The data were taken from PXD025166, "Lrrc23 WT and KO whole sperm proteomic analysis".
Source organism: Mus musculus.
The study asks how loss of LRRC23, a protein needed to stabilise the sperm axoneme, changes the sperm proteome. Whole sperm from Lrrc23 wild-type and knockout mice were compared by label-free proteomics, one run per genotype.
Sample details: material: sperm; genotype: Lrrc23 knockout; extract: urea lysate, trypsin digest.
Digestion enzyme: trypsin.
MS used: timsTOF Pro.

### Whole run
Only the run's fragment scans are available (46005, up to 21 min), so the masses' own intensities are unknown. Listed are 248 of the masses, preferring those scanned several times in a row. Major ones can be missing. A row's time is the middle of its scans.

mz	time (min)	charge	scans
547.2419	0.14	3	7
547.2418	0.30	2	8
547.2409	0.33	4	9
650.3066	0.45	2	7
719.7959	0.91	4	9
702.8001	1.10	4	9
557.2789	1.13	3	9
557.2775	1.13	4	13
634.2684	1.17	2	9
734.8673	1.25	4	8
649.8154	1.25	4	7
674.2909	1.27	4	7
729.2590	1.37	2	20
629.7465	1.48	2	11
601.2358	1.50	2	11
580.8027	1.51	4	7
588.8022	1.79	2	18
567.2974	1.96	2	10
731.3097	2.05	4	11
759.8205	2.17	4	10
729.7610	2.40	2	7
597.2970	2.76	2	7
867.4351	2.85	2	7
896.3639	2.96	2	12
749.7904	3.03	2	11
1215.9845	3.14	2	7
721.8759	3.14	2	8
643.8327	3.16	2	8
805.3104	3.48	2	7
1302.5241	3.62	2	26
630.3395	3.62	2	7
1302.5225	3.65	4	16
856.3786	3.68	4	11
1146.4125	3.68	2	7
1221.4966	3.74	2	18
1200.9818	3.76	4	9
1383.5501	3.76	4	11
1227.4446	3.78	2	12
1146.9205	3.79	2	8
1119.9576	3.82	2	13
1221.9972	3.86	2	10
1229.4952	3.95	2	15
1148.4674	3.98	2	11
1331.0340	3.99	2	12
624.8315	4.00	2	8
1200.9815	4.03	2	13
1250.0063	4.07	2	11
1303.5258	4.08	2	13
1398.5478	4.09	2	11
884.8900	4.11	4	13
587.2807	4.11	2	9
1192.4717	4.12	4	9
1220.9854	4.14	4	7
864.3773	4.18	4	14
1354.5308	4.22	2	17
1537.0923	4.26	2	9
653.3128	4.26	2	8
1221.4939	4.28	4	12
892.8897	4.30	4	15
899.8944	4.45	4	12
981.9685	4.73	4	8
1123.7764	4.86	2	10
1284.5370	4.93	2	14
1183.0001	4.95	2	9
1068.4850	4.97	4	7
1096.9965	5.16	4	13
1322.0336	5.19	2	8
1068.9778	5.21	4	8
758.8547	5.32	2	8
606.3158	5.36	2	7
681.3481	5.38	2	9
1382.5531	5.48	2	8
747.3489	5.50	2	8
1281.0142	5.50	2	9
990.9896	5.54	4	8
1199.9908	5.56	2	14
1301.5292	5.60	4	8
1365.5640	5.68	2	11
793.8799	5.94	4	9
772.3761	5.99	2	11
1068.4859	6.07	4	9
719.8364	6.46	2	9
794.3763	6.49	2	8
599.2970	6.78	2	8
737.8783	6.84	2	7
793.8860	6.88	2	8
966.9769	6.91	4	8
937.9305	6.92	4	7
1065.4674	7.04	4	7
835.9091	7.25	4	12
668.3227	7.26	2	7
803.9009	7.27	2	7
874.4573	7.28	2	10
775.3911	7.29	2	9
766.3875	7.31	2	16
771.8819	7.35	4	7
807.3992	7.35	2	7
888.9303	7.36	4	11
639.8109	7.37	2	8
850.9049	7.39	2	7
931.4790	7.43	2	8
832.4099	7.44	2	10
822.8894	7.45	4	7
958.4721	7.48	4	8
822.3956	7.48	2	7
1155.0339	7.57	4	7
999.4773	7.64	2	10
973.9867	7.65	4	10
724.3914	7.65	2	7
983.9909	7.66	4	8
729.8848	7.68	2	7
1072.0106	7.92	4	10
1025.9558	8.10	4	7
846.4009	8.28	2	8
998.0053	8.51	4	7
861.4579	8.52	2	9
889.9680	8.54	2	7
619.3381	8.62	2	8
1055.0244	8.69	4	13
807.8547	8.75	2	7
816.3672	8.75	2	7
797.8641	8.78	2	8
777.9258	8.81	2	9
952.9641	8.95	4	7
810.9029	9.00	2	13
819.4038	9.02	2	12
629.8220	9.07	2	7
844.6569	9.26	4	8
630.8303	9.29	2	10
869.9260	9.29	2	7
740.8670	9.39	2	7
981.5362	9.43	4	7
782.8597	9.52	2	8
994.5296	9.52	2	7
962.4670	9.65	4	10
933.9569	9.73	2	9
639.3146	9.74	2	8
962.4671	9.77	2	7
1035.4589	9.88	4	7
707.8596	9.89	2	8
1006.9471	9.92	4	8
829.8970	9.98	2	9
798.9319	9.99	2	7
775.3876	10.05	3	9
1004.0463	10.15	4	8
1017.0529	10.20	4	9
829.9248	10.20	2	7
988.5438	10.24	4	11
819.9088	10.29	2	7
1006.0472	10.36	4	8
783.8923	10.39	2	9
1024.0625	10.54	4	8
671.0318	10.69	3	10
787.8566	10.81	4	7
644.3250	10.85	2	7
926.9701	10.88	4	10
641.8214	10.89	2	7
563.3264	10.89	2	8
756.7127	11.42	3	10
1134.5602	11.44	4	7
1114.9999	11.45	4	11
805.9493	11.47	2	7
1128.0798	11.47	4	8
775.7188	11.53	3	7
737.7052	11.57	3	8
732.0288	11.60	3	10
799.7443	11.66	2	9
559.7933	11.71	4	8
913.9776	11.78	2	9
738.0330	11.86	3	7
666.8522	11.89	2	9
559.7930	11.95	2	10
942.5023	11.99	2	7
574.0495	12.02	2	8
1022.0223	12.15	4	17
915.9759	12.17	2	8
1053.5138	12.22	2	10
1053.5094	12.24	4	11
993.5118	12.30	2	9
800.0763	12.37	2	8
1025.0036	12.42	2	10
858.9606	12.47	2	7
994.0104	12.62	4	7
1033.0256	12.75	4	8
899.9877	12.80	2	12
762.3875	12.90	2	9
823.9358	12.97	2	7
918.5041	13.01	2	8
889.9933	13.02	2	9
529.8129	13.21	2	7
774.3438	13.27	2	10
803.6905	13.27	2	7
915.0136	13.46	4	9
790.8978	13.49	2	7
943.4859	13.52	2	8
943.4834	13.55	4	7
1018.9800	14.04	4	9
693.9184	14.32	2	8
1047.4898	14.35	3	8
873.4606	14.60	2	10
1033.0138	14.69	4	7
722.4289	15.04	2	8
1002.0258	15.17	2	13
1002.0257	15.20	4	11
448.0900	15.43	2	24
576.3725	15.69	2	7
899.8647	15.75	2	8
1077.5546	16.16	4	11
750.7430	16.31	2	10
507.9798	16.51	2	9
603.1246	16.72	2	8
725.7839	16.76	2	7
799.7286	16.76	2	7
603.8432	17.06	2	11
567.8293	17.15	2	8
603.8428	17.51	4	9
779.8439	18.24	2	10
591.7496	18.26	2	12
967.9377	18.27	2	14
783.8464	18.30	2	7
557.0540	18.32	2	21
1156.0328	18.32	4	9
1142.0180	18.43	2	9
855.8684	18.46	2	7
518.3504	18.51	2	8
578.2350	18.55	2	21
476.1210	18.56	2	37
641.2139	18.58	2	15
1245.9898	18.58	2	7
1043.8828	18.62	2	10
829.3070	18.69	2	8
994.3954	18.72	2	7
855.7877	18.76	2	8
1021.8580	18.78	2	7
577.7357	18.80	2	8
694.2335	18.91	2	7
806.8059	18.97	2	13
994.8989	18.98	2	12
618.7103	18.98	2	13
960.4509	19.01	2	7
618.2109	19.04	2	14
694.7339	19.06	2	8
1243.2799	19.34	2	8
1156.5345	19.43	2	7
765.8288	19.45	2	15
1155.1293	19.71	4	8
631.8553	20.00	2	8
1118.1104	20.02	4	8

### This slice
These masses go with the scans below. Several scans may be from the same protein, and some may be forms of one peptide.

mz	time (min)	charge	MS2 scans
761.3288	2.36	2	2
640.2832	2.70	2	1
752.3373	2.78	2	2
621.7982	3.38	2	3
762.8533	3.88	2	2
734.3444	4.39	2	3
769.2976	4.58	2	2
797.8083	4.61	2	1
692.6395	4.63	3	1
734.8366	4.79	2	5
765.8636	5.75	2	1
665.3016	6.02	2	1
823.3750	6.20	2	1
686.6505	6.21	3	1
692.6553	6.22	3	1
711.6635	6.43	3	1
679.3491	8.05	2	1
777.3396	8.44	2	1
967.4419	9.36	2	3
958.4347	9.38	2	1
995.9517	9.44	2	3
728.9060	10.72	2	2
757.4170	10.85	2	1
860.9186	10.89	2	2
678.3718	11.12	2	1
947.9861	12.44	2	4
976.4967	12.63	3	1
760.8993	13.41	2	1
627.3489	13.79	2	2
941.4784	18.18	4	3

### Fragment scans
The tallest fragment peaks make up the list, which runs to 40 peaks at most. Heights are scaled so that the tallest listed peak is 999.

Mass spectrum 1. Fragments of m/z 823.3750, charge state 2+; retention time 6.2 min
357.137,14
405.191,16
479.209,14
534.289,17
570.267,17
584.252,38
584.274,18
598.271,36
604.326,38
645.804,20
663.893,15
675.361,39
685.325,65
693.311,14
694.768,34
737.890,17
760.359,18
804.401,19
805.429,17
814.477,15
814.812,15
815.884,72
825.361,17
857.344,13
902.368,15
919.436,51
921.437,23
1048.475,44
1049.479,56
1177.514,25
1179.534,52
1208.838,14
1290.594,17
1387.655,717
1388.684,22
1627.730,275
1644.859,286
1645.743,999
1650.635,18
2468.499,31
Top candidate: EEPLEEDEAAKEEK
Reliability: 99%
Source protein: Endoplasmin (Hsp90b1, P08113)
Peak assignments: 405.191 = y3 | 584.252 = int. PLEED | 598.271 = b5 | 604.326 = y5 | 645.804 = y11^2 | 675.361 = y6 | 685.325 = y12-H2O^2 | 804.401 = y7 | 919.436 = y8 | 1048.475 = y9 | 1049.479 = y9 isotope | 1177.514 = y10 | 1290.594 = y11 | 1387.655 = y12 | 1645.743 = precursor

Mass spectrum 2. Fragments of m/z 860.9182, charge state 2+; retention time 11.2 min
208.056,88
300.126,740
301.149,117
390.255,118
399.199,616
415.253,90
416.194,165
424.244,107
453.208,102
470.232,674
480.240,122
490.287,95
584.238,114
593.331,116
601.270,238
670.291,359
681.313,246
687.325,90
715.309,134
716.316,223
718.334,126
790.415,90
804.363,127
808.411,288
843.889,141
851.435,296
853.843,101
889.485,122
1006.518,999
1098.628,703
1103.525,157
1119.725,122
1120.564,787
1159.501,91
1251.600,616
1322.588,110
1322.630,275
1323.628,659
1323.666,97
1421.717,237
Top candidate: [Carbamidomethyl]-NQVAMNPTNTIFDAK
Reliability: 70%
Source protein: Heat shock-related 70 kDa protein 2 (Hspa2, P17156), if the peptide is right
Peak assignments: 300.126 = b2 | 399.199 = b3 | 416.194 = int. VAMN | 453.208 = b4-NH3 | 470.232 = b4 | 480.240 = y4 | 584.238 = b5-NH3 | 593.331 = y5 | 601.270 = b5 | 715.309 = b6 | 790.415 = y7-H2O | 808.411 = y7 | 1006.518 = y9 | 1103.525 = y10-NH3 | 1120.564 = y10 | 1251.600 = y11 | 1322.630 = y12 | 1421.717 = y13

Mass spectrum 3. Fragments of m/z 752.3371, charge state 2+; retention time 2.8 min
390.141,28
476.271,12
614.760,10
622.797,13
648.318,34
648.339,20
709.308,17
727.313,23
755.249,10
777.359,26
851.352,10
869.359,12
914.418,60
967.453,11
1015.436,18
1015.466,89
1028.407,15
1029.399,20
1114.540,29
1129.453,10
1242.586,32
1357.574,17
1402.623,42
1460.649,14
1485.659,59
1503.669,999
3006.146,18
Top candidate: TC[Carbamidomethyl]QVTHEGDTVEK
Reliability: 99%
Source protein: Ig lambda-2 chain C region (Iglc2, P01844) (or a close relative)
Peak assignments: 390.141 = b3 | 476.271 = y4 | 614.760 = b11^2 | 648.318 = y6 | 709.308 = b6-H2O | 727.313 = b6 | 777.359 = y7 | 914.418 = y8 | 1015.466 = y9 | 1028.407 = b9 | 1114.540 = y10 | 1129.453 = b10 | 1242.586 = y11 | 1357.574 = b12 | 1402.623 = y12 | 1503.669 = precursor

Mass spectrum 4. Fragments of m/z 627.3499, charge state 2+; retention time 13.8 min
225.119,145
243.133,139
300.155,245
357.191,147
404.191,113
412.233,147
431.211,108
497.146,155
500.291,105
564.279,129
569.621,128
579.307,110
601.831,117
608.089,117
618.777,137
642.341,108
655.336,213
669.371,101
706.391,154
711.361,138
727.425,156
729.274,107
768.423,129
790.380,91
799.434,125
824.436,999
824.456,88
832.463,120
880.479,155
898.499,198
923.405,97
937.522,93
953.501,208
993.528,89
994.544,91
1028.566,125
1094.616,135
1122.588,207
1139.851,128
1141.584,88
Top candidate: LGWVRPDLGQL
Reliability: 99%
Source protein: NADH dehydrogenase [ubiquinone] 1 alpha subcomplex subunit 8 (Ndufa8, Q9DCJ5)
Peak assignments: 243.133 = y2-NH3 | 300.155 = y3-NH3 | 357.191 = b3 | 642.341 = y6 | 824.436 = b7 | 880.479 = y8-NH3 | 937.522 = b8 | 994.544 = b9

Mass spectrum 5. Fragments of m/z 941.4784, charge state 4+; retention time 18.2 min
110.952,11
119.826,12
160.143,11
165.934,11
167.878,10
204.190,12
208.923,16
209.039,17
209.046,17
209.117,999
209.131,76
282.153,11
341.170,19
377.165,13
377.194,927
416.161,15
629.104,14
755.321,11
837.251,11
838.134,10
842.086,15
Top candidate: none found

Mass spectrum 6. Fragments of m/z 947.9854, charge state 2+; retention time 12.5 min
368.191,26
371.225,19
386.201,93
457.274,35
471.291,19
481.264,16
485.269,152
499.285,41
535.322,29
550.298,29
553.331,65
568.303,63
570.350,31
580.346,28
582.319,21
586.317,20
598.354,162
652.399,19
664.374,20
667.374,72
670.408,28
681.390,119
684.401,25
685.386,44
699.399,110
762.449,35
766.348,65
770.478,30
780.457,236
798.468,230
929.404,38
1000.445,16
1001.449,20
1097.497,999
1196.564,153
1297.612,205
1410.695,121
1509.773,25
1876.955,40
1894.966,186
Top candidate: VQSAVITVPAYFNDSQR
Reliability: 99%
Source protein: Heat shock-related 70 kDa protein 2 (Hspa2, P17156)
Peak assignments: 368.191 = b4-H2O | 371.225 = int. SAVI | 386.201 = b4 | 457.274 = a5 | 485.269 = b5 | 580.346 = b6-H2O | 598.354 = b6 | 681.390 = b7-H2O | 699.399 = b7 | 766.348 = y6 | 770.478 = a8 | 780.457 = b8-H2O | 798.468 = b8 | 929.404 = y7 | 1000.445 = y8 | 1001.449 = y8 isotope | 1097.497 = y9 | 1196.564 = y10 | 1297.612 = y11 | 1410.695 = y12 | 1509.773 = y13 | 1894.966 = precursor

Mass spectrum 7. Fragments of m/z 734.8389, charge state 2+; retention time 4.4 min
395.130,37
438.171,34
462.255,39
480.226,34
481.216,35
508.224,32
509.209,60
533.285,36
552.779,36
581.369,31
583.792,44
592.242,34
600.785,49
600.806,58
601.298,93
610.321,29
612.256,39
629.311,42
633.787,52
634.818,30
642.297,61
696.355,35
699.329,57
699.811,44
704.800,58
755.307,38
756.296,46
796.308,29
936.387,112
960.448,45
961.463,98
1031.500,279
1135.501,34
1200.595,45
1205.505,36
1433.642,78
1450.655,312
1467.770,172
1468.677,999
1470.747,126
Top candidate: ANN[Deamidated]HATYYAESVK
Reliability: 90%
Alternative assignments: AN[Deamidated]NHATYYAESVK, probability 5%
Source protein: Immunoglobulin heavy variable 6-6 (Ighv6-6, A0A075B5T3)
Peak assignments under the best match: 438.171 = b4 | 462.255 = y4 | 481.216 = a5 | 509.209 = b5 | 533.285 = y5 | 592.242 = b6-H2O | 612.256 = b11^2 | 633.787 = y11-NH3^2 | 642.297 = y11^2 | 696.355 = y6 | 699.329 = y12^2 | 755.307 = b7-H2O | 756.296 = b7-NH3 | 936.387 = b8 | 960.448 = y8 | 1031.500 = y9 | 1205.505 = b11-H2O

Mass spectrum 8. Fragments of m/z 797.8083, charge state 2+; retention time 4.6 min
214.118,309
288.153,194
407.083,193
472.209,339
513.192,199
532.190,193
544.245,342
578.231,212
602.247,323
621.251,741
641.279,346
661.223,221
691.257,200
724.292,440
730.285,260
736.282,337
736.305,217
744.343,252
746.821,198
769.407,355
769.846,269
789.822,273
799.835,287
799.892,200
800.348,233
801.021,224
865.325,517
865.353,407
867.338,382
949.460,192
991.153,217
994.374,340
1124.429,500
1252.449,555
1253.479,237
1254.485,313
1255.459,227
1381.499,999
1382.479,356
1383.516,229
Top candidate: [Carbamidomethyl]-GVEEEEEDGEMRE
Reliability: 70%
Source protein: Small nuclear ribonucleoprotein F (Snrpf, P62307), if the peptide is right
Peak assignments: 214.118 = b2 | 472.209 = b4 | 691.257 = y11^2 | 724.292 = b12^2 | 730.285 = b6 | 736.282 = y6 | 865.325 = y7 | 994.374 = y8 | 1252.449 = y10 | 1381.499 = y11

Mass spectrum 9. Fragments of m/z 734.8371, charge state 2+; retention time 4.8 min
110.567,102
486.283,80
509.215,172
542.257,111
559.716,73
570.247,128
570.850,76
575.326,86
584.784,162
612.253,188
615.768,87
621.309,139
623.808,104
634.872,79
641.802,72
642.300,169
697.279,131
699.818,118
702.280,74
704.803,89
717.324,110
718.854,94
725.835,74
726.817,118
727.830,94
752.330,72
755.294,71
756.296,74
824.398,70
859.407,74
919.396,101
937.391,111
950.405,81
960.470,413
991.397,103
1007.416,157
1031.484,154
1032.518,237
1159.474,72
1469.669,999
The same precursor as scan 7 and at about the same time. A modification may sit on another residue here, which would move the fragments between the two sites. Recurring here: scan 7's b5, b11^2, y8 and y9.
Top candidate: AN[Deamidated]NHATYYAESVK
Reliability: 60%
Alternative assignments: ANN[Deamidated]HATYYAESVK, probability 40%
Source protein: Immunoglobulin heavy variable 6-6 (Ighv6-6, A0A075B5T3)
Peak assignments under the best match: 509.215 = b5 | 584.784 = y10^2 | 612.253 = b11^2 | 641.802 = y11^2 | 725.835 = precursor-H2O^2 | 756.296 = b7-NH3 | 859.407 = y7 | 960.470 = y8 | 1007.416 = b9 | 1031.484 = y9

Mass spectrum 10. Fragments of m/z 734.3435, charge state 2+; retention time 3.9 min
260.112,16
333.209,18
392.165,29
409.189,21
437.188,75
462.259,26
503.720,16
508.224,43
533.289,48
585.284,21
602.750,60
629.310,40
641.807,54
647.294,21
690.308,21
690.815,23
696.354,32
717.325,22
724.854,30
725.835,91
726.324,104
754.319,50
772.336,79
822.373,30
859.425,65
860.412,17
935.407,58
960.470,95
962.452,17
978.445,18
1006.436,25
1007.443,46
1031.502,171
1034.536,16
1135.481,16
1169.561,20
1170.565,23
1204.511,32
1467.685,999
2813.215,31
Relative to scan 7, this peptide measures about 0.99 Da lighter. The peaks in common include scan 7's y4, y5, y6, y8 and y9. Shifted by that mass, divided by the ion's charge: that scan's b4 to 437.188, b5 to 508.224, b8 to 935.407, y11^2 to 641.807.
Top candidate: ANNHATYYAESVK
Reliability: 99%
Source protein: Immunoglobulin heavy variable 6-6 (Ighv6-6, A0A075B5T3)
Peak assignments: 333.209 = y3 | 437.188 = b4 | 462.259 = y4 | 503.720 = b9^2 | 508.224 = b5 | 533.289 = y5 | 602.750 = b11-H2O^2 | 641.807 = y11^2 | 690.308 = y12-NH3^2 | 690.815 = y12-NH3^2 isotope | 696.354 = y6 | 725.835 = precursor-NH3^2 | 754.319 = b7-H2O | 772.336 = b7 | 859.425 = y7 | 935.407 = b8 | 960.470 = y8 | 978.445 = a9 | 1006.436 = b9 | 1031.502 = y9 | 1135.481 = b10 | 1204.511 = b11-H2O | 1467.685 = precursor

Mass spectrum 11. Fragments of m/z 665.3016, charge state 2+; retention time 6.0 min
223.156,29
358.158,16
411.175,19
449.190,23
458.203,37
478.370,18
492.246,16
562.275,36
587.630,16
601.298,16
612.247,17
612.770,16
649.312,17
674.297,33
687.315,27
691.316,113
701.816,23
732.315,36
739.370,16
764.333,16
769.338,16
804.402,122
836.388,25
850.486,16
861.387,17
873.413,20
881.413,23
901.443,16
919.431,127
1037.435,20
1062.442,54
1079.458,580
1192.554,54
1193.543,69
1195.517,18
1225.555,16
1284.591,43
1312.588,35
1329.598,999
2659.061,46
Top candidate: HIC[Carbamidomethyl]DIELC[Carbamidomethyl]NR
Reliability: 99%
Source protein: Predicted gene 1096 (Gm1096, A0ABA7IXB7)
Peak assignments: 223.156 = a2 | 358.158 = int. DIE | 411.175 = b3 | 449.190 = y3 | 562.275 = y4 | 674.297 = y5-NH3 | 691.316 = y5 | 804.402 = y6 | 881.413 = b7 | 919.431 = y7 | 1062.442 = y8-NH3 | 1079.458 = y8 | 1192.554 = y9 | 1329.598 = precursor

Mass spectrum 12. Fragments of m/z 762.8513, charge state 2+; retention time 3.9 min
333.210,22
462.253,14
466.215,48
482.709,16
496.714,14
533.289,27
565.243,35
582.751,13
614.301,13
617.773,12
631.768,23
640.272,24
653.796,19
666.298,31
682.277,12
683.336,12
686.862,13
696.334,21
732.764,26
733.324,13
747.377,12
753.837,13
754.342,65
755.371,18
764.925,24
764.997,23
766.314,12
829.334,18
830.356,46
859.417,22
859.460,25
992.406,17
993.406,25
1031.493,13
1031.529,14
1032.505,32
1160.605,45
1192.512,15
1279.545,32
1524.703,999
Top candidate: [Carbamidomethyl]-ANNHATYYAESVK
Reliability: 40%
Alternative assignments: ANNH[Carbamidomethyl]ATYYAESVK, probability 20%
Source protein: Immunoglobulin heavy variable 6-6 (Ighv6-6, A0A075B5T3), if the peptide is right
Peak assignments under the best match: 333.210 = y3 | 462.253 = y4 | 496.714 = b8^2 | 533.289 = y5 | 565.243 = b5 | 631.768 = b11-NH3^2 | 640.272 = b11^2 | 666.298 = b6 | 754.342 = precursor-NH3^2 | 859.417 = y7 | 992.406 = b8 | 1031.493 = y9 | 1192.512 = b10 | 1279.545 = b11 | 1524.703 = precursor

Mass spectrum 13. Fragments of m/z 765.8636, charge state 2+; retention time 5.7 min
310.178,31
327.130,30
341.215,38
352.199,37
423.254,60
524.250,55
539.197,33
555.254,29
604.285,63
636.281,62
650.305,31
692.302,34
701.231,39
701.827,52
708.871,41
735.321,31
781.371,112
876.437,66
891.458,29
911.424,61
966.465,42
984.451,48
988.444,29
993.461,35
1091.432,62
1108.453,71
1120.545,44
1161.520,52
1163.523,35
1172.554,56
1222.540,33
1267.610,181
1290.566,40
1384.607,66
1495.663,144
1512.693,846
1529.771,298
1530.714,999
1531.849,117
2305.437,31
Top candidate: QLQNHENEDIYK
Reliability: 99%
Source protein: Importin subunit alpha-3 (Kpna4, O35343)
Peak assignments: 310.178 = y2 | 352.199 = b3-H2O | 423.254 = y3 | 524.250 = y8^2 | 604.285 = b5-NH3 | 636.281 = y10-H2O^2 | 650.305 = y5-NH3 | 701.827 = y11^2 | 781.371 = y6 | 1091.432 = b9-NH3 | 1108.453 = b9 | 1161.520 = y9 | 1384.607 = b11 | 1530.714 = precursor

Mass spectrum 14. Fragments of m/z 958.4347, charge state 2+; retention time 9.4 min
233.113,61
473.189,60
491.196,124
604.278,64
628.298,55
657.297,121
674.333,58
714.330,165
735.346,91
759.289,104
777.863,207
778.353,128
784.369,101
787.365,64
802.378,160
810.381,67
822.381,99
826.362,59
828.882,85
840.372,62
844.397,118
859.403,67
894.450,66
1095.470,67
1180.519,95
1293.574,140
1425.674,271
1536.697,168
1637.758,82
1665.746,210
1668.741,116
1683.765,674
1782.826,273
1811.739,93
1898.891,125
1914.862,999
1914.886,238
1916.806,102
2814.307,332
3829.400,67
Top candidate: LYQGGPGGGGS[Dehydrated]SGGPTIEEVD
Reliability: 20%
Alternative assignments: LYQGGPGGGGSS[Dehydrated]GGPTIEEVD, probability 20%
Source protein: Heat shock-related 70 kDa protein 2 (Hspa2, P17156), if the peptide is right
Peak assignments under the best match: 233.113 = y2 | 473.189 = y4-H2O | 491.196 = y4 | 604.278 = y5 | 784.369 = y7-H2O | 787.365 = b9 | 802.378 = y7 | 844.397 = b10 | 859.403 = y8 | 1425.674 = b17 | 1536.697 = b18-H2O | 1665.746 = b19-H2O | 1683.765 = b19 | 1782.826 = b20

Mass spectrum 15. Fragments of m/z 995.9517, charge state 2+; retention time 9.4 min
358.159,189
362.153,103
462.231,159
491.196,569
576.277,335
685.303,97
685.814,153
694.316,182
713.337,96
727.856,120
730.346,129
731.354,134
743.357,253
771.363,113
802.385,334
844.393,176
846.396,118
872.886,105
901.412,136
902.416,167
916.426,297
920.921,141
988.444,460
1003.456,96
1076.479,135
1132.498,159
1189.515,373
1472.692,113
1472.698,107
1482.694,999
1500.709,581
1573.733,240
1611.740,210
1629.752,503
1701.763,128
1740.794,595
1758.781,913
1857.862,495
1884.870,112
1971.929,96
Top candidate: [Carbamidomethyl]-LYQGGPGGGGSSGGPTIEEVD
Reliability: 70%
Source protein: Heat shock-related 70 kDa protein 2 (Hspa2, P17156), if the peptide is right
Peak assignments: 358.159 = int. EEV | 362.153 = y3 | 462.231 = b3 | 491.196 = y4 | 576.277 = b5 | 713.337 = b7-NH3 | 730.346 = b7 | 802.385 = y7 | 844.393 = b9 | 901.412 = b10 | 916.426 = y9 | 988.444 = b11 | 1003.456 = y10 | 1132.498 = b13 | 1189.515 = b14 | 1472.698 = a17 | 1482.694 = b17-H2O | 1500.709 = b17 | 1611.740 = b18-H2O | 1629.752 = b18 | 1740.794 = b19-H2O | 1758.781 = b19 | 1857.862 = b20

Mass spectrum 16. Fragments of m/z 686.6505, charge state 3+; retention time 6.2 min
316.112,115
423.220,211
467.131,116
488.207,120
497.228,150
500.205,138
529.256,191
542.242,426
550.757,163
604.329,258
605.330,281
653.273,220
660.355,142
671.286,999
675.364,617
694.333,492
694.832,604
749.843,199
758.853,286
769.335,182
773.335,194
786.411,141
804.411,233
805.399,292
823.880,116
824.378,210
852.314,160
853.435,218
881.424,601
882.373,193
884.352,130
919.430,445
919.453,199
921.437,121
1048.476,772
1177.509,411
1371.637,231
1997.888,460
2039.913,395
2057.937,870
Top candidate: T[Dehydrated]ETVEEPLEEDEAAKEEK
Reliability: 10%
Alternative assignments: TET[Dehydrated]VEEPLEEDEAAKEEK, probability 10%; TETVE[Dehydrated]EPLEEDEAAKEEK, probability 5%; TE[Dehydrated]TVEEPLEEDEAAKEEK, probability 5%
Source protein: Endoplasmin (Hsp90b1, P08113), if the peptide is right
Peak assignments under the best match: 316.112 = int. DEA | 542.242 = b5 | 604.329 = y5 | 653.273 = b6-H2O | 671.286 = b6 | 675.364 = y6 | 694.333 = y12^2 | 694.832 = y12^2 isotope | 749.843 = y13-H2O^2 | 758.853 = y13^2 | 804.411 = y7 | 881.424 = b8 | 919.430 = y8 | 1048.476 = y9 | 1177.509 = y10 | 2057.937 = precursor

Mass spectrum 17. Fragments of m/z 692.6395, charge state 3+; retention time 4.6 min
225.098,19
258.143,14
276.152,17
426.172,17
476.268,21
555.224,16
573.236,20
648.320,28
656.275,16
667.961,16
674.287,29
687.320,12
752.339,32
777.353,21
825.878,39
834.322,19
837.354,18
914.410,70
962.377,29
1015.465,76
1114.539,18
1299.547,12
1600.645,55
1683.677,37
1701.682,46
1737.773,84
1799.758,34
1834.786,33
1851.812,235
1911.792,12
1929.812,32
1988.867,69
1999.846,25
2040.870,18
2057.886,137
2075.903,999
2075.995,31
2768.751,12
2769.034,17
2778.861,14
Against scan 3, this peptide measures about 572.24 Da heavier. Recurring here: that scan's y4, y6, y7, y8, y9 and y10. Moved by the same mass: scan 3's b3 to 962.377 (b8 here), b6 to 1299.547 (b11 here), b9 to 1600.645 (b14 here), b10 to 1701.682 (b15 here), b12 to 1929.812 (b17 here).
Top candidate: SHNSFTC[Carbamidomethyl]QVTHEGDTVEK
Reliability: 99%
Source protein: Ig lambda-2 chain C region (Iglc2, P01844) (or a close relative)
Peak assignments: 225.098 = b2 | 258.143 = y2-H2O | 276.152 = y2 | 426.172 = b4 | 476.268 = y4 | 555.224 = b5-H2O | 573.236 = b5 | 648.320 = y6 | 656.275 = b6-H2O | 674.287 = b6 | 752.339 = y13^2 | 777.353 = y7 | 825.878 = y14^2 | 834.322 = b7 | 914.410 = y8 | 962.377 = b8 | 1015.465 = y9 | 1114.539 = y10 | 1299.547 = b11 | 1600.645 = b14 | 1683.677 = b15-H2O | 1701.682 = b15 | 1737.773 = y15 | 1834.786 = y16-NH3 | 1851.812 = y16 | 1911.792 = b17-H2O | 1929.812 = b17 | 1988.867 = y17 | 2075.903 = precursor

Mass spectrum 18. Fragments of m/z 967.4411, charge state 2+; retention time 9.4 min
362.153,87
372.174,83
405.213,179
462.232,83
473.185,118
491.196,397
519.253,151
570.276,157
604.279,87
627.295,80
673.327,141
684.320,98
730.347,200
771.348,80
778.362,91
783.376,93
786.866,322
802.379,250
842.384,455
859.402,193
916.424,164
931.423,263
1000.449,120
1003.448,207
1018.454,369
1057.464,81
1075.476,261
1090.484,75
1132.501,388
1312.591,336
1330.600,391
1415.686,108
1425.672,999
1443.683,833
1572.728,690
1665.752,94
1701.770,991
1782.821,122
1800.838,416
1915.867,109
Top candidate: LYQGGPGGGGSSGGPTIEEVD
Reliability: 99%
Source protein: Heat shock-related 70 kDa protein 2 (Hspa2, P17156)
Peak assignments: 362.153 = y3 | 372.174 = int. IEE | 405.213 = b3 | 462.232 = b4 | 473.185 = y4-H2O | 491.196 = y4 | 519.253 = b5 | 570.276 = int. PTIEE | 604.279 = y5 | 673.327 = b7 | 730.347 = b8 | 802.379 = y7 | 859.402 = y8 | 916.424 = y9 | 931.423 = b11 | 1000.449 = b12-H2O | 1003.448 = y10 | 1018.454 = b12 | 1057.464 = b13-H2O | 1075.476 = b13 | 1090.484 = y11 | 1132.501 = b14 | 1312.591 = b16-H2O | 1330.600 = b16 | 1415.686 = a17 | 1425.672 = b17-H2O | 1443.683 = b17 | 1572.728 = b18 | 1701.770 = b19 | 1782.821 = b20-H2O | 1800.838 = b20

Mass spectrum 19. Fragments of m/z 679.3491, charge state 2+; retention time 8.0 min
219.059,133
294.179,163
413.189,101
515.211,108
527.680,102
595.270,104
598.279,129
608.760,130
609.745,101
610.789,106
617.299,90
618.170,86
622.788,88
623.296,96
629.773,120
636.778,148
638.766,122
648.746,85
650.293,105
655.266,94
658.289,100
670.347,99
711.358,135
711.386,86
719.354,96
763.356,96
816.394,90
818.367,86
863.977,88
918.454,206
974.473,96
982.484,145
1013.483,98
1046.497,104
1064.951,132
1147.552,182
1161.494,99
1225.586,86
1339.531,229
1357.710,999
Top candidate: PITQGVDTSNPTK
Reliability: 90%
Source protein: Ig lambda-2 chain C region (Iglc2, P01844) (or a close relative)
Peak assignments: 294.179 = b3-H2O | 670.347 = precursor-H2O^2 | 711.358 = b7 | 918.454 = y9 | 1013.483 = b10 | 1046.497 = y10 | 1147.552 = y11

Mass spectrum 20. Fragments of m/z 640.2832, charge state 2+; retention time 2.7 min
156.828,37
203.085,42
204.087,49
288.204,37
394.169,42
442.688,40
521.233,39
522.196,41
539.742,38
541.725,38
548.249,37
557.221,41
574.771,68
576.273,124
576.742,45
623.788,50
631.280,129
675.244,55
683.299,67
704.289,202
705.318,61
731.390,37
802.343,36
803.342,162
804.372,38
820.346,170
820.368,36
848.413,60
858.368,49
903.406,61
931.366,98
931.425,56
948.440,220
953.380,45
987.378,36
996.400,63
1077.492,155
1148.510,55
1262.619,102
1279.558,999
Top candidate: MAEKDEYEHK
Reliability: 99%
Source protein: Heat shock-related 70 kDa protein 2 (Hspa2, P17156)
Peak assignments: 203.085 = b2 | 574.771 = y9^2 | 576.273 = y4 | 631.280 = precursor-H2O^2 | 704.289 = b6 | 705.318 = y5 | 802.343 = y6-H2O | 820.346 = y6 | 931.425 = y7-NH3 | 948.440 = y7 | 996.400 = b8 | 1077.492 = y8 | 1148.510 = y9 | 1279.558 = precursor

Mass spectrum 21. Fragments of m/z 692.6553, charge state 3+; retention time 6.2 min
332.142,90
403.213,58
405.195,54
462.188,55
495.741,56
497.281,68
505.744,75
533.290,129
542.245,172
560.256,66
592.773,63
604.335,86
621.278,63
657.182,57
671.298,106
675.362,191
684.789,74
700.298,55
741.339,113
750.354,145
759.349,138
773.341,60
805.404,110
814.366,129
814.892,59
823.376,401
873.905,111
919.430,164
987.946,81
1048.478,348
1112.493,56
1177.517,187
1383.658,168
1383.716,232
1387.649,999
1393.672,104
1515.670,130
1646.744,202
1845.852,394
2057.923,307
Against scan 1, this peptide measures about 430.21 Da heavier. Shared peaks include that scan's y3, y5, y6, y8, y9, y10 and y12.
Top candidate: TETVEEPLEEDEAAKEEK
Reliability: 99%
Source protein: Endoplasmin (Hsp90b1, P08113)
Peak assignments: 332.142 = b3 | 405.195 = y3 | 533.290 = y4 | 542.245 = b5-H2O | 560.256 = b5 | 604.335 = y5 | 675.362 = y6 | 814.366 = y14-H2O^2 | 823.376 = y14^2 | 919.430 = y8 | 987.946 = y17^2 | 1048.478 = y9 | 1177.517 = y10 | 1387.649 = y12 | 1845.852 = y16

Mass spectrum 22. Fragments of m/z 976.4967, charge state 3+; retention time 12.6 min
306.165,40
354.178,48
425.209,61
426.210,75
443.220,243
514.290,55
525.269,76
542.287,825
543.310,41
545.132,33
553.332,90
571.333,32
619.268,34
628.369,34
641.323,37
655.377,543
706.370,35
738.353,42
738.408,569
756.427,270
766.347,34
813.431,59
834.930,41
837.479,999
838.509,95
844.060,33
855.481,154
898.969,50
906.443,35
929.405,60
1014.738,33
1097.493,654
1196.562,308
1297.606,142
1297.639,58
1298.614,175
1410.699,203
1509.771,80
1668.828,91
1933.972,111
Top candidate: EIAEAYLGGKVQSAVITVPAYFNDSQR at M+1
Reliability: 70%
Alternative assignments: EIAEAYLGGKVQ[Deamidated]SAVITVPAYFNDSQR, probability 20%
Source protein: Heat shock-related 70 kDa protein 2 (Hspa2, P17156)
Peak assignments under the best match: 425.209 = b4-H2O | 443.220 = b4 | 619.268 = y5 | 766.347 = y6 | 929.405 = y7 | 1097.493 = y9 | 1196.562 = y10 | 1297.606 = y11 | 1298.614 = y11 isotope | 1410.699 = y12 | 1509.771 = y13

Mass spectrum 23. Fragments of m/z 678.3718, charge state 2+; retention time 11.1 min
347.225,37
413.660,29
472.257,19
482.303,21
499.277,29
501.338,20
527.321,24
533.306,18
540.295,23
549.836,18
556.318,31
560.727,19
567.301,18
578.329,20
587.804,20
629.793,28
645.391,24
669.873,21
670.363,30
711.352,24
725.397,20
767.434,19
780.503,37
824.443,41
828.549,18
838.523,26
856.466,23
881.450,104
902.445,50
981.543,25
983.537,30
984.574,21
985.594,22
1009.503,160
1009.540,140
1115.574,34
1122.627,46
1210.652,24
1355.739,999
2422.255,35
Top candidate: GWVRPDLGQLSK
Reliability: 99%
Source protein: NADH dehydrogenase [ubiquinone] 1 alpha subcomplex subunit 8 (Ndufa8, Q9DCJ5)
Peak assignments: 347.225 = y3 | 499.277 = b4 | 578.329 = b5-H2O | 645.391 = y6 | 669.873 = precursor-NH3^2 | 711.352 = b6 | 824.443 = b7 | 881.450 = b8 | 1009.540 = b9 | 1122.627 = b10 | 1355.739 = precursor

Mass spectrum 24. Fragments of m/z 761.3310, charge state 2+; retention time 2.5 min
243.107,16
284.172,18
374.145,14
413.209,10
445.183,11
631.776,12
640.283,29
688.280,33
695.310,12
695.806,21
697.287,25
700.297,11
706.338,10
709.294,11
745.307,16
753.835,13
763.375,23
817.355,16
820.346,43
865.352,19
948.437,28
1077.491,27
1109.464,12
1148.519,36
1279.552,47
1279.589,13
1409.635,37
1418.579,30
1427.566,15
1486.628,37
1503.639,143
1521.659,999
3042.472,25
Compared with scan 20, the neutral mass is about 242.10 Da heavier. Recurring here: scan 20's y6, y7, y8 and y9. Moved by the same mass: that scan's b2 to 445.183 (b4 here).
Top candidate: NQMAEKDEYEHK
Reliability: 99%
Source protein: Heat shock-related 70 kDa protein 2 (Hspa2, P17156)
Peak assignments: 243.107 = b2 | 284.172 = y2 | 374.145 = b3 | 413.209 = y3 | 445.183 = b4 | 631.776 = y10-NH3^2 | 640.283 = y10^2 | 688.280 = b11^2 | 695.310 = y11-H2O^2 | 695.806 = y11-NH3^2 | 817.355 = b7 | 820.346 = y6 | 948.437 = y7 | 1077.491 = y8 | 1109.464 = b9 | 1148.519 = y9 | 1279.552 = y10 | 1521.659 = precursor

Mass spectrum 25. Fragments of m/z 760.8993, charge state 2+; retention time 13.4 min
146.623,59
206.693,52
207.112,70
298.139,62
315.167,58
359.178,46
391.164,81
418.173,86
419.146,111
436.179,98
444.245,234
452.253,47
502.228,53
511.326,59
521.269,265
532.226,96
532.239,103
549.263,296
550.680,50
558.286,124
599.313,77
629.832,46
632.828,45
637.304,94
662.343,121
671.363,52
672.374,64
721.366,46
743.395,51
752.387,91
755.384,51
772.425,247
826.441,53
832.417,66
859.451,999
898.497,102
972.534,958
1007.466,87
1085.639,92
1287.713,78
Top candidate: SFSNIISTLNPEAK
Reliability: 99%
Source protein: Glutaminyl-peptide cyclotransferase (Qpct, Q9CYK2)
Peak assignments: 207.112 = a2 | 298.139 = int. PEA | 315.167 = int. SNI | 418.173 = b4-H2O | 436.179 = b4 | 444.245 = y4 | 521.269 = a5 | 532.239 = b5-NH3 | 549.263 = b5 | 558.286 = y5 | 662.343 = b6 | 671.363 = y6 | 752.387 = precursor-NH3^2 | 755.384 = y7-NH3 | 772.425 = y7 | 832.417 = b8-H2O | 859.451 = y8 | 972.534 = y9 | 1085.639 = y10

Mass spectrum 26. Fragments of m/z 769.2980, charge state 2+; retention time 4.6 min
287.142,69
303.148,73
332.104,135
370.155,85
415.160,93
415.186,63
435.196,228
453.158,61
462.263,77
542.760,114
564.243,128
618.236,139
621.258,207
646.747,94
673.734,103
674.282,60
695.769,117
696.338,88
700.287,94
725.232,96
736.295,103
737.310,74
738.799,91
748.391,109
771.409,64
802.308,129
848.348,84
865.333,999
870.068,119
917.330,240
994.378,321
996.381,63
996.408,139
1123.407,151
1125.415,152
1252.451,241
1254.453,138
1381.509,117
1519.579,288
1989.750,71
Top candidate: GVEEEEEDGEMRE
Reliability: 99%
Source protein: Small nuclear ribonucleoprotein F (Snrpf, P62307)
Peak assignments: 415.186 = b4 | 435.196 = y3 | 564.243 = y4 | 621.258 = y5 | 695.769 = b12^2 | 736.295 = y6 | 802.308 = b7 | 865.333 = y7 | 917.330 = b8 | 994.378 = y8 | 1123.407 = y9 | 1252.451 = y10 | 1381.509 = y11

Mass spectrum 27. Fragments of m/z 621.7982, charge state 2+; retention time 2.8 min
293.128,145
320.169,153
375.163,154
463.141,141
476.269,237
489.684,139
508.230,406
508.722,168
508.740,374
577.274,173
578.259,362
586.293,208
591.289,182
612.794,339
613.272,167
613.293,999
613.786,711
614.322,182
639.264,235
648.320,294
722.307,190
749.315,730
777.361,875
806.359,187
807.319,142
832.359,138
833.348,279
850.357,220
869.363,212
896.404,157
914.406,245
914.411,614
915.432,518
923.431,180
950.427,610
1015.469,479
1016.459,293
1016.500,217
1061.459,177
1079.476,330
Against scan 3, the neutral mass is about 261.08 Da lighter. Shared peaks include scan 3's y4, y6, y7, y8 and y9.
Top candidate: QVTHEGDTVEK
Reliability: 99%
Source protein: Ig lambda-2 chain C region (Iglc2, P01844) (or a close relative)
Peak assignments: 375.163 = b7-H2O^2 | 476.269 = y4 | 508.230 = y9^2 | 577.274 = b5-H2O | 578.259 = b5-NH3 | 591.289 = y5 | 612.794 = precursor-H2O^2 | 613.293 = precursor-NH3^2 | 648.320 = y6 | 749.315 = b7-H2O | 777.361 = y7 | 850.357 = b8-H2O | 896.404 = y8-H2O | 914.411 = y8 | 950.427 = b9-NH3 | 1015.469 = y9 | 1079.476 = b10-NH3

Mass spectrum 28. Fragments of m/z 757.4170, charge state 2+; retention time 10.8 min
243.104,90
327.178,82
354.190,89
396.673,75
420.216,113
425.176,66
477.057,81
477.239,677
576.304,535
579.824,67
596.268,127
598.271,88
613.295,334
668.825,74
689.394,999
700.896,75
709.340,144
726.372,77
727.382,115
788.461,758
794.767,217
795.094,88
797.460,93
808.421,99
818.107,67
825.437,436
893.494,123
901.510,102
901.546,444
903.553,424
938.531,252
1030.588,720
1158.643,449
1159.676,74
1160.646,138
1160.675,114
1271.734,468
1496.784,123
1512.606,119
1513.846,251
Top candidate: none found

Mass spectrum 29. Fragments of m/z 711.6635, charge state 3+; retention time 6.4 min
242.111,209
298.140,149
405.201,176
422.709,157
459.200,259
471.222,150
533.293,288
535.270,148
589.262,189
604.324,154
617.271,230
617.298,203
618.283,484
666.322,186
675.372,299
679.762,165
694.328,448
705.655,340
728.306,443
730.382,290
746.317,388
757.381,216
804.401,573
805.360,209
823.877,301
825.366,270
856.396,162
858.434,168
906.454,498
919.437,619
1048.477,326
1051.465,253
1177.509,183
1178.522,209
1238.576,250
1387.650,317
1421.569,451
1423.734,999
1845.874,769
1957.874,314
Compared with scan 21, this peptide measures about 57.02 Da heavier. The peaks in common include scan 21's y4, y5, y6, y8, y9, y10, y12 and y16. Shifted by that mass: scan 21's b5 to 617.271.
Top candidate: [Carbamidomethyl]-TETVEEPLEEDEAAKEEK
Reliability: 55%
Alternative assignments: TE[Carbamidomethyl]TVEEPLEEDEAAKEEK, probability 10%; TETVE[Carbamidomethyl]EPLEEDEAAKEEK, probability 5%
Source protein: Endoplasmin (Hsp90b1, P08113), if the peptide is right
Peak assignments under the best match: 405.201 = y3 | 533.293 = y4 | 589.262 = y10^2 | 604.324 = y5 | 617.271 = b5 | 675.372 = y6 | 694.328 = y12^2 | 705.655 = precursor-H2O^3 | 728.306 = b6-H2O | 746.317 = b6 | 804.401 = y7 | 825.366 = b7-H2O | 856.396 = b15-NH3^2 | 919.437 = y8 | 1048.477 = y9 | 1177.509 = y10 | 1178.522 = y10 isotope | 1387.650 = y12 | 1845.874 = y16 | 1957.874 = y17-NH3

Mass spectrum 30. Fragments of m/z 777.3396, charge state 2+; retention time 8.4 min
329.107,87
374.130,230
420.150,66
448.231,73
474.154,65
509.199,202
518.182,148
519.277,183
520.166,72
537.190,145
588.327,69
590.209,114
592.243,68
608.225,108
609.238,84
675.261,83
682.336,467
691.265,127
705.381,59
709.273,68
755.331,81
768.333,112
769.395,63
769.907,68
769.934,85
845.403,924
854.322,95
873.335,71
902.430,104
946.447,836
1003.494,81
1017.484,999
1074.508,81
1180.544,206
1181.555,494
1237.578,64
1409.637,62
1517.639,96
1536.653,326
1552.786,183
Top candidate: SNNYETYYADSVK
Reliability: 90%
Source protein: Anti-lipoteichoic acid heavy chain variable region (Q2VT24)
Peak assignments: 448.231 = y4 | 519.277 = y5 | 590.209 = b5-H2O | 608.225 = b5 | 682.336 = y6 | 691.265 = b6-H2O | 709.273 = b6 | 768.333 = precursor-H2O^2 | 845.403 = y7 | 854.322 = b7-H2O | 946.447 = y8

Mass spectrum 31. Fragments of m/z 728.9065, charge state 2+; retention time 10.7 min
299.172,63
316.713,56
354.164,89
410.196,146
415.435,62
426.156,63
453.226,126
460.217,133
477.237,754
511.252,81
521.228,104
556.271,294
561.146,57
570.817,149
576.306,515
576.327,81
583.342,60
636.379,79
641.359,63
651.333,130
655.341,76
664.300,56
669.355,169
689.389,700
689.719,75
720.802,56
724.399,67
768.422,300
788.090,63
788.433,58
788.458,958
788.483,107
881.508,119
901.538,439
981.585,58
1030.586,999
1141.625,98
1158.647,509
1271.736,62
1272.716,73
Top candidate: GQIQEIVLVGGSTR
Reliability: 99%
Source protein: Heat shock-related 70 kDa protein 2 (Hspa2, P17156)
Peak assignments: 299.172 = b3 | 410.196 = b4-NH3 | 460.217 = y5-NH3 | 477.237 = y5 | 556.271 = b5 | 570.817 = y11-H2O^2 | 576.306 = y6 | 636.379 = y12^2 | 641.359 = a6 | 651.333 = b6-H2O | 669.355 = b6 | 689.389 = y7 | 768.422 = b7 | 788.458 = y8 | 881.508 = b8 | 901.538 = y9 | 1030.586 = y10 | 1141.625 = y11-NH3 | 1158.647 = y11 | 1271.736 = y12

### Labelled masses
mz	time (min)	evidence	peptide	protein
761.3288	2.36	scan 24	NQMAEKDEYEHK	Hspa2
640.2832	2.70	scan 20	MAEKDEYEHK	Hspa2
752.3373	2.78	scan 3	TC[Carbamidomethyl]QVTHEGDTVEK	Iglc2 (or a close relative)
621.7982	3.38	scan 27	QVTHEGDTVEK	Iglc2 (or a close relative)
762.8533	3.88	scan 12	[Carbamidomethyl]-ANNHATYYAESVK (only a guess)	Ighv6-6, if the peptide is right
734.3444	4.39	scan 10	ANNHATYYAESVK	Ighv6-6
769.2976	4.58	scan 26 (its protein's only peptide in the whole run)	GVEEEEEDGEMRE	Snrpf (rests on one peptide)
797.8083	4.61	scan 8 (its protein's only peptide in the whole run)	[Carbamidomethyl]-GVEEEEEDGEMRE (uncertain)	Snrpf, if the peptide is right (rests on one peptide)
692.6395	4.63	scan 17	SHNSFTC[Carbamidomethyl]QVTHEGDTVEK	Iglc2 (or a close relative)
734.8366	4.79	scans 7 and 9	ANN[Deamidated]HATYYAESVK (site uncertain)	Ighv6-6
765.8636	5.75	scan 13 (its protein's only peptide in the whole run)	QLQNHENEDIYK	Kpna4 (rests on one peptide)
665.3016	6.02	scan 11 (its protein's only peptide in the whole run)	HIC[Carbamidomethyl]DIELC[Carbamidomethyl]NR	Predicted gene 1096 (A0ABA7IXB7) (rests on one peptide)
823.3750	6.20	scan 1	EEPLEEDEAAKEEK	Hsp90b1
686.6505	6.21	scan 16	T[Dehydrated]ETVEEPLEEDEAAKEEK (only a guess)	Hsp90b1, if the peptide is right
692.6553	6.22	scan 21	TETVEEPLEEDEAAKEEK	Hsp90b1
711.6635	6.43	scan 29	[Carbamidomethyl]-TETVEEPLEEDEAAKEEK (uncertain)	Hsp90b1, if the peptide is right
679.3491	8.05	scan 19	PITQGVDTSNPTK	Iglc2 (or a close relative)
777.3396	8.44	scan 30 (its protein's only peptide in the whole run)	SNNYETYYADSVK	Anti-lipoteichoic acid heavy chain variable region (Q2VT24) (rests on one peptide)
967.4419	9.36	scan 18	LYQGGPGGGGSSGGPTIEEVD	Hspa2
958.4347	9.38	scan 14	LYQGGPGGGGS[Dehydrated]SGGPTIEEVD (only a guess)	Hspa2, if the peptide is right
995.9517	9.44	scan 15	[Carbamidomethyl]-LYQGGPGGGGSSGGPTIEEVD (uncertain)	Hspa2, if the peptide is right
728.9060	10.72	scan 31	GQIQEIVLVGGSTR	Hspa2
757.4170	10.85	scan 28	no label	-
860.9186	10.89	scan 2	[Carbamidomethyl]-NQVAMNPTNTIFDAK (uncertain)	Hspa2, if the peptide is right
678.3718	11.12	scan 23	GWVRPDLGQLSK	Ndufa8
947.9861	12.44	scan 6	VQSAVITVPAYFNDSQR	Hspa2
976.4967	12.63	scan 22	EIAEAYLGGKVQSAVITVPAYFNDSQR at M+1 (uncertain)	Hspa2
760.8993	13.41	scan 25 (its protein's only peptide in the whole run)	SFSNIISTLNPEAK	Qpct (rests on one peptide)
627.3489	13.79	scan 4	LGWVRPDLGQL	Ndufa8
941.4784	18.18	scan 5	no label	-

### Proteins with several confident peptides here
- Scans 1 and 21: 2 peptides of Endoplasmin (Hsp90b1, P08113). These scans cover residues 286-303 of its 802 residues. Scans 16 and 29 may belong here too.
- Scans 3, 17, 19 and 27: 4 peptides of Ig lambda-2 chain C region (Iglc2, P01844). These scans cover residues 47-59 and 79-96 of its 104 residues. Each could also come from a close relative.
- Scans 4 and 23: 2 peptides of NADH dehydrogenase [ubiquinone] 1 alpha subcomplex subunit 8 (Ndufa8, Q9DCJ5). These scans cover residues 115-127 of its 172 residues.
- Scans 6, 18, 20, 22, 24 and 31: 6 peptides of Heat shock-related 70 kDa protein 2 (Hspa2, P17156). These scans cover residues 130-156, 332-345, 587-598 and 613-633 of its 633 residues. Scans 2, 14 and 15 may belong here too.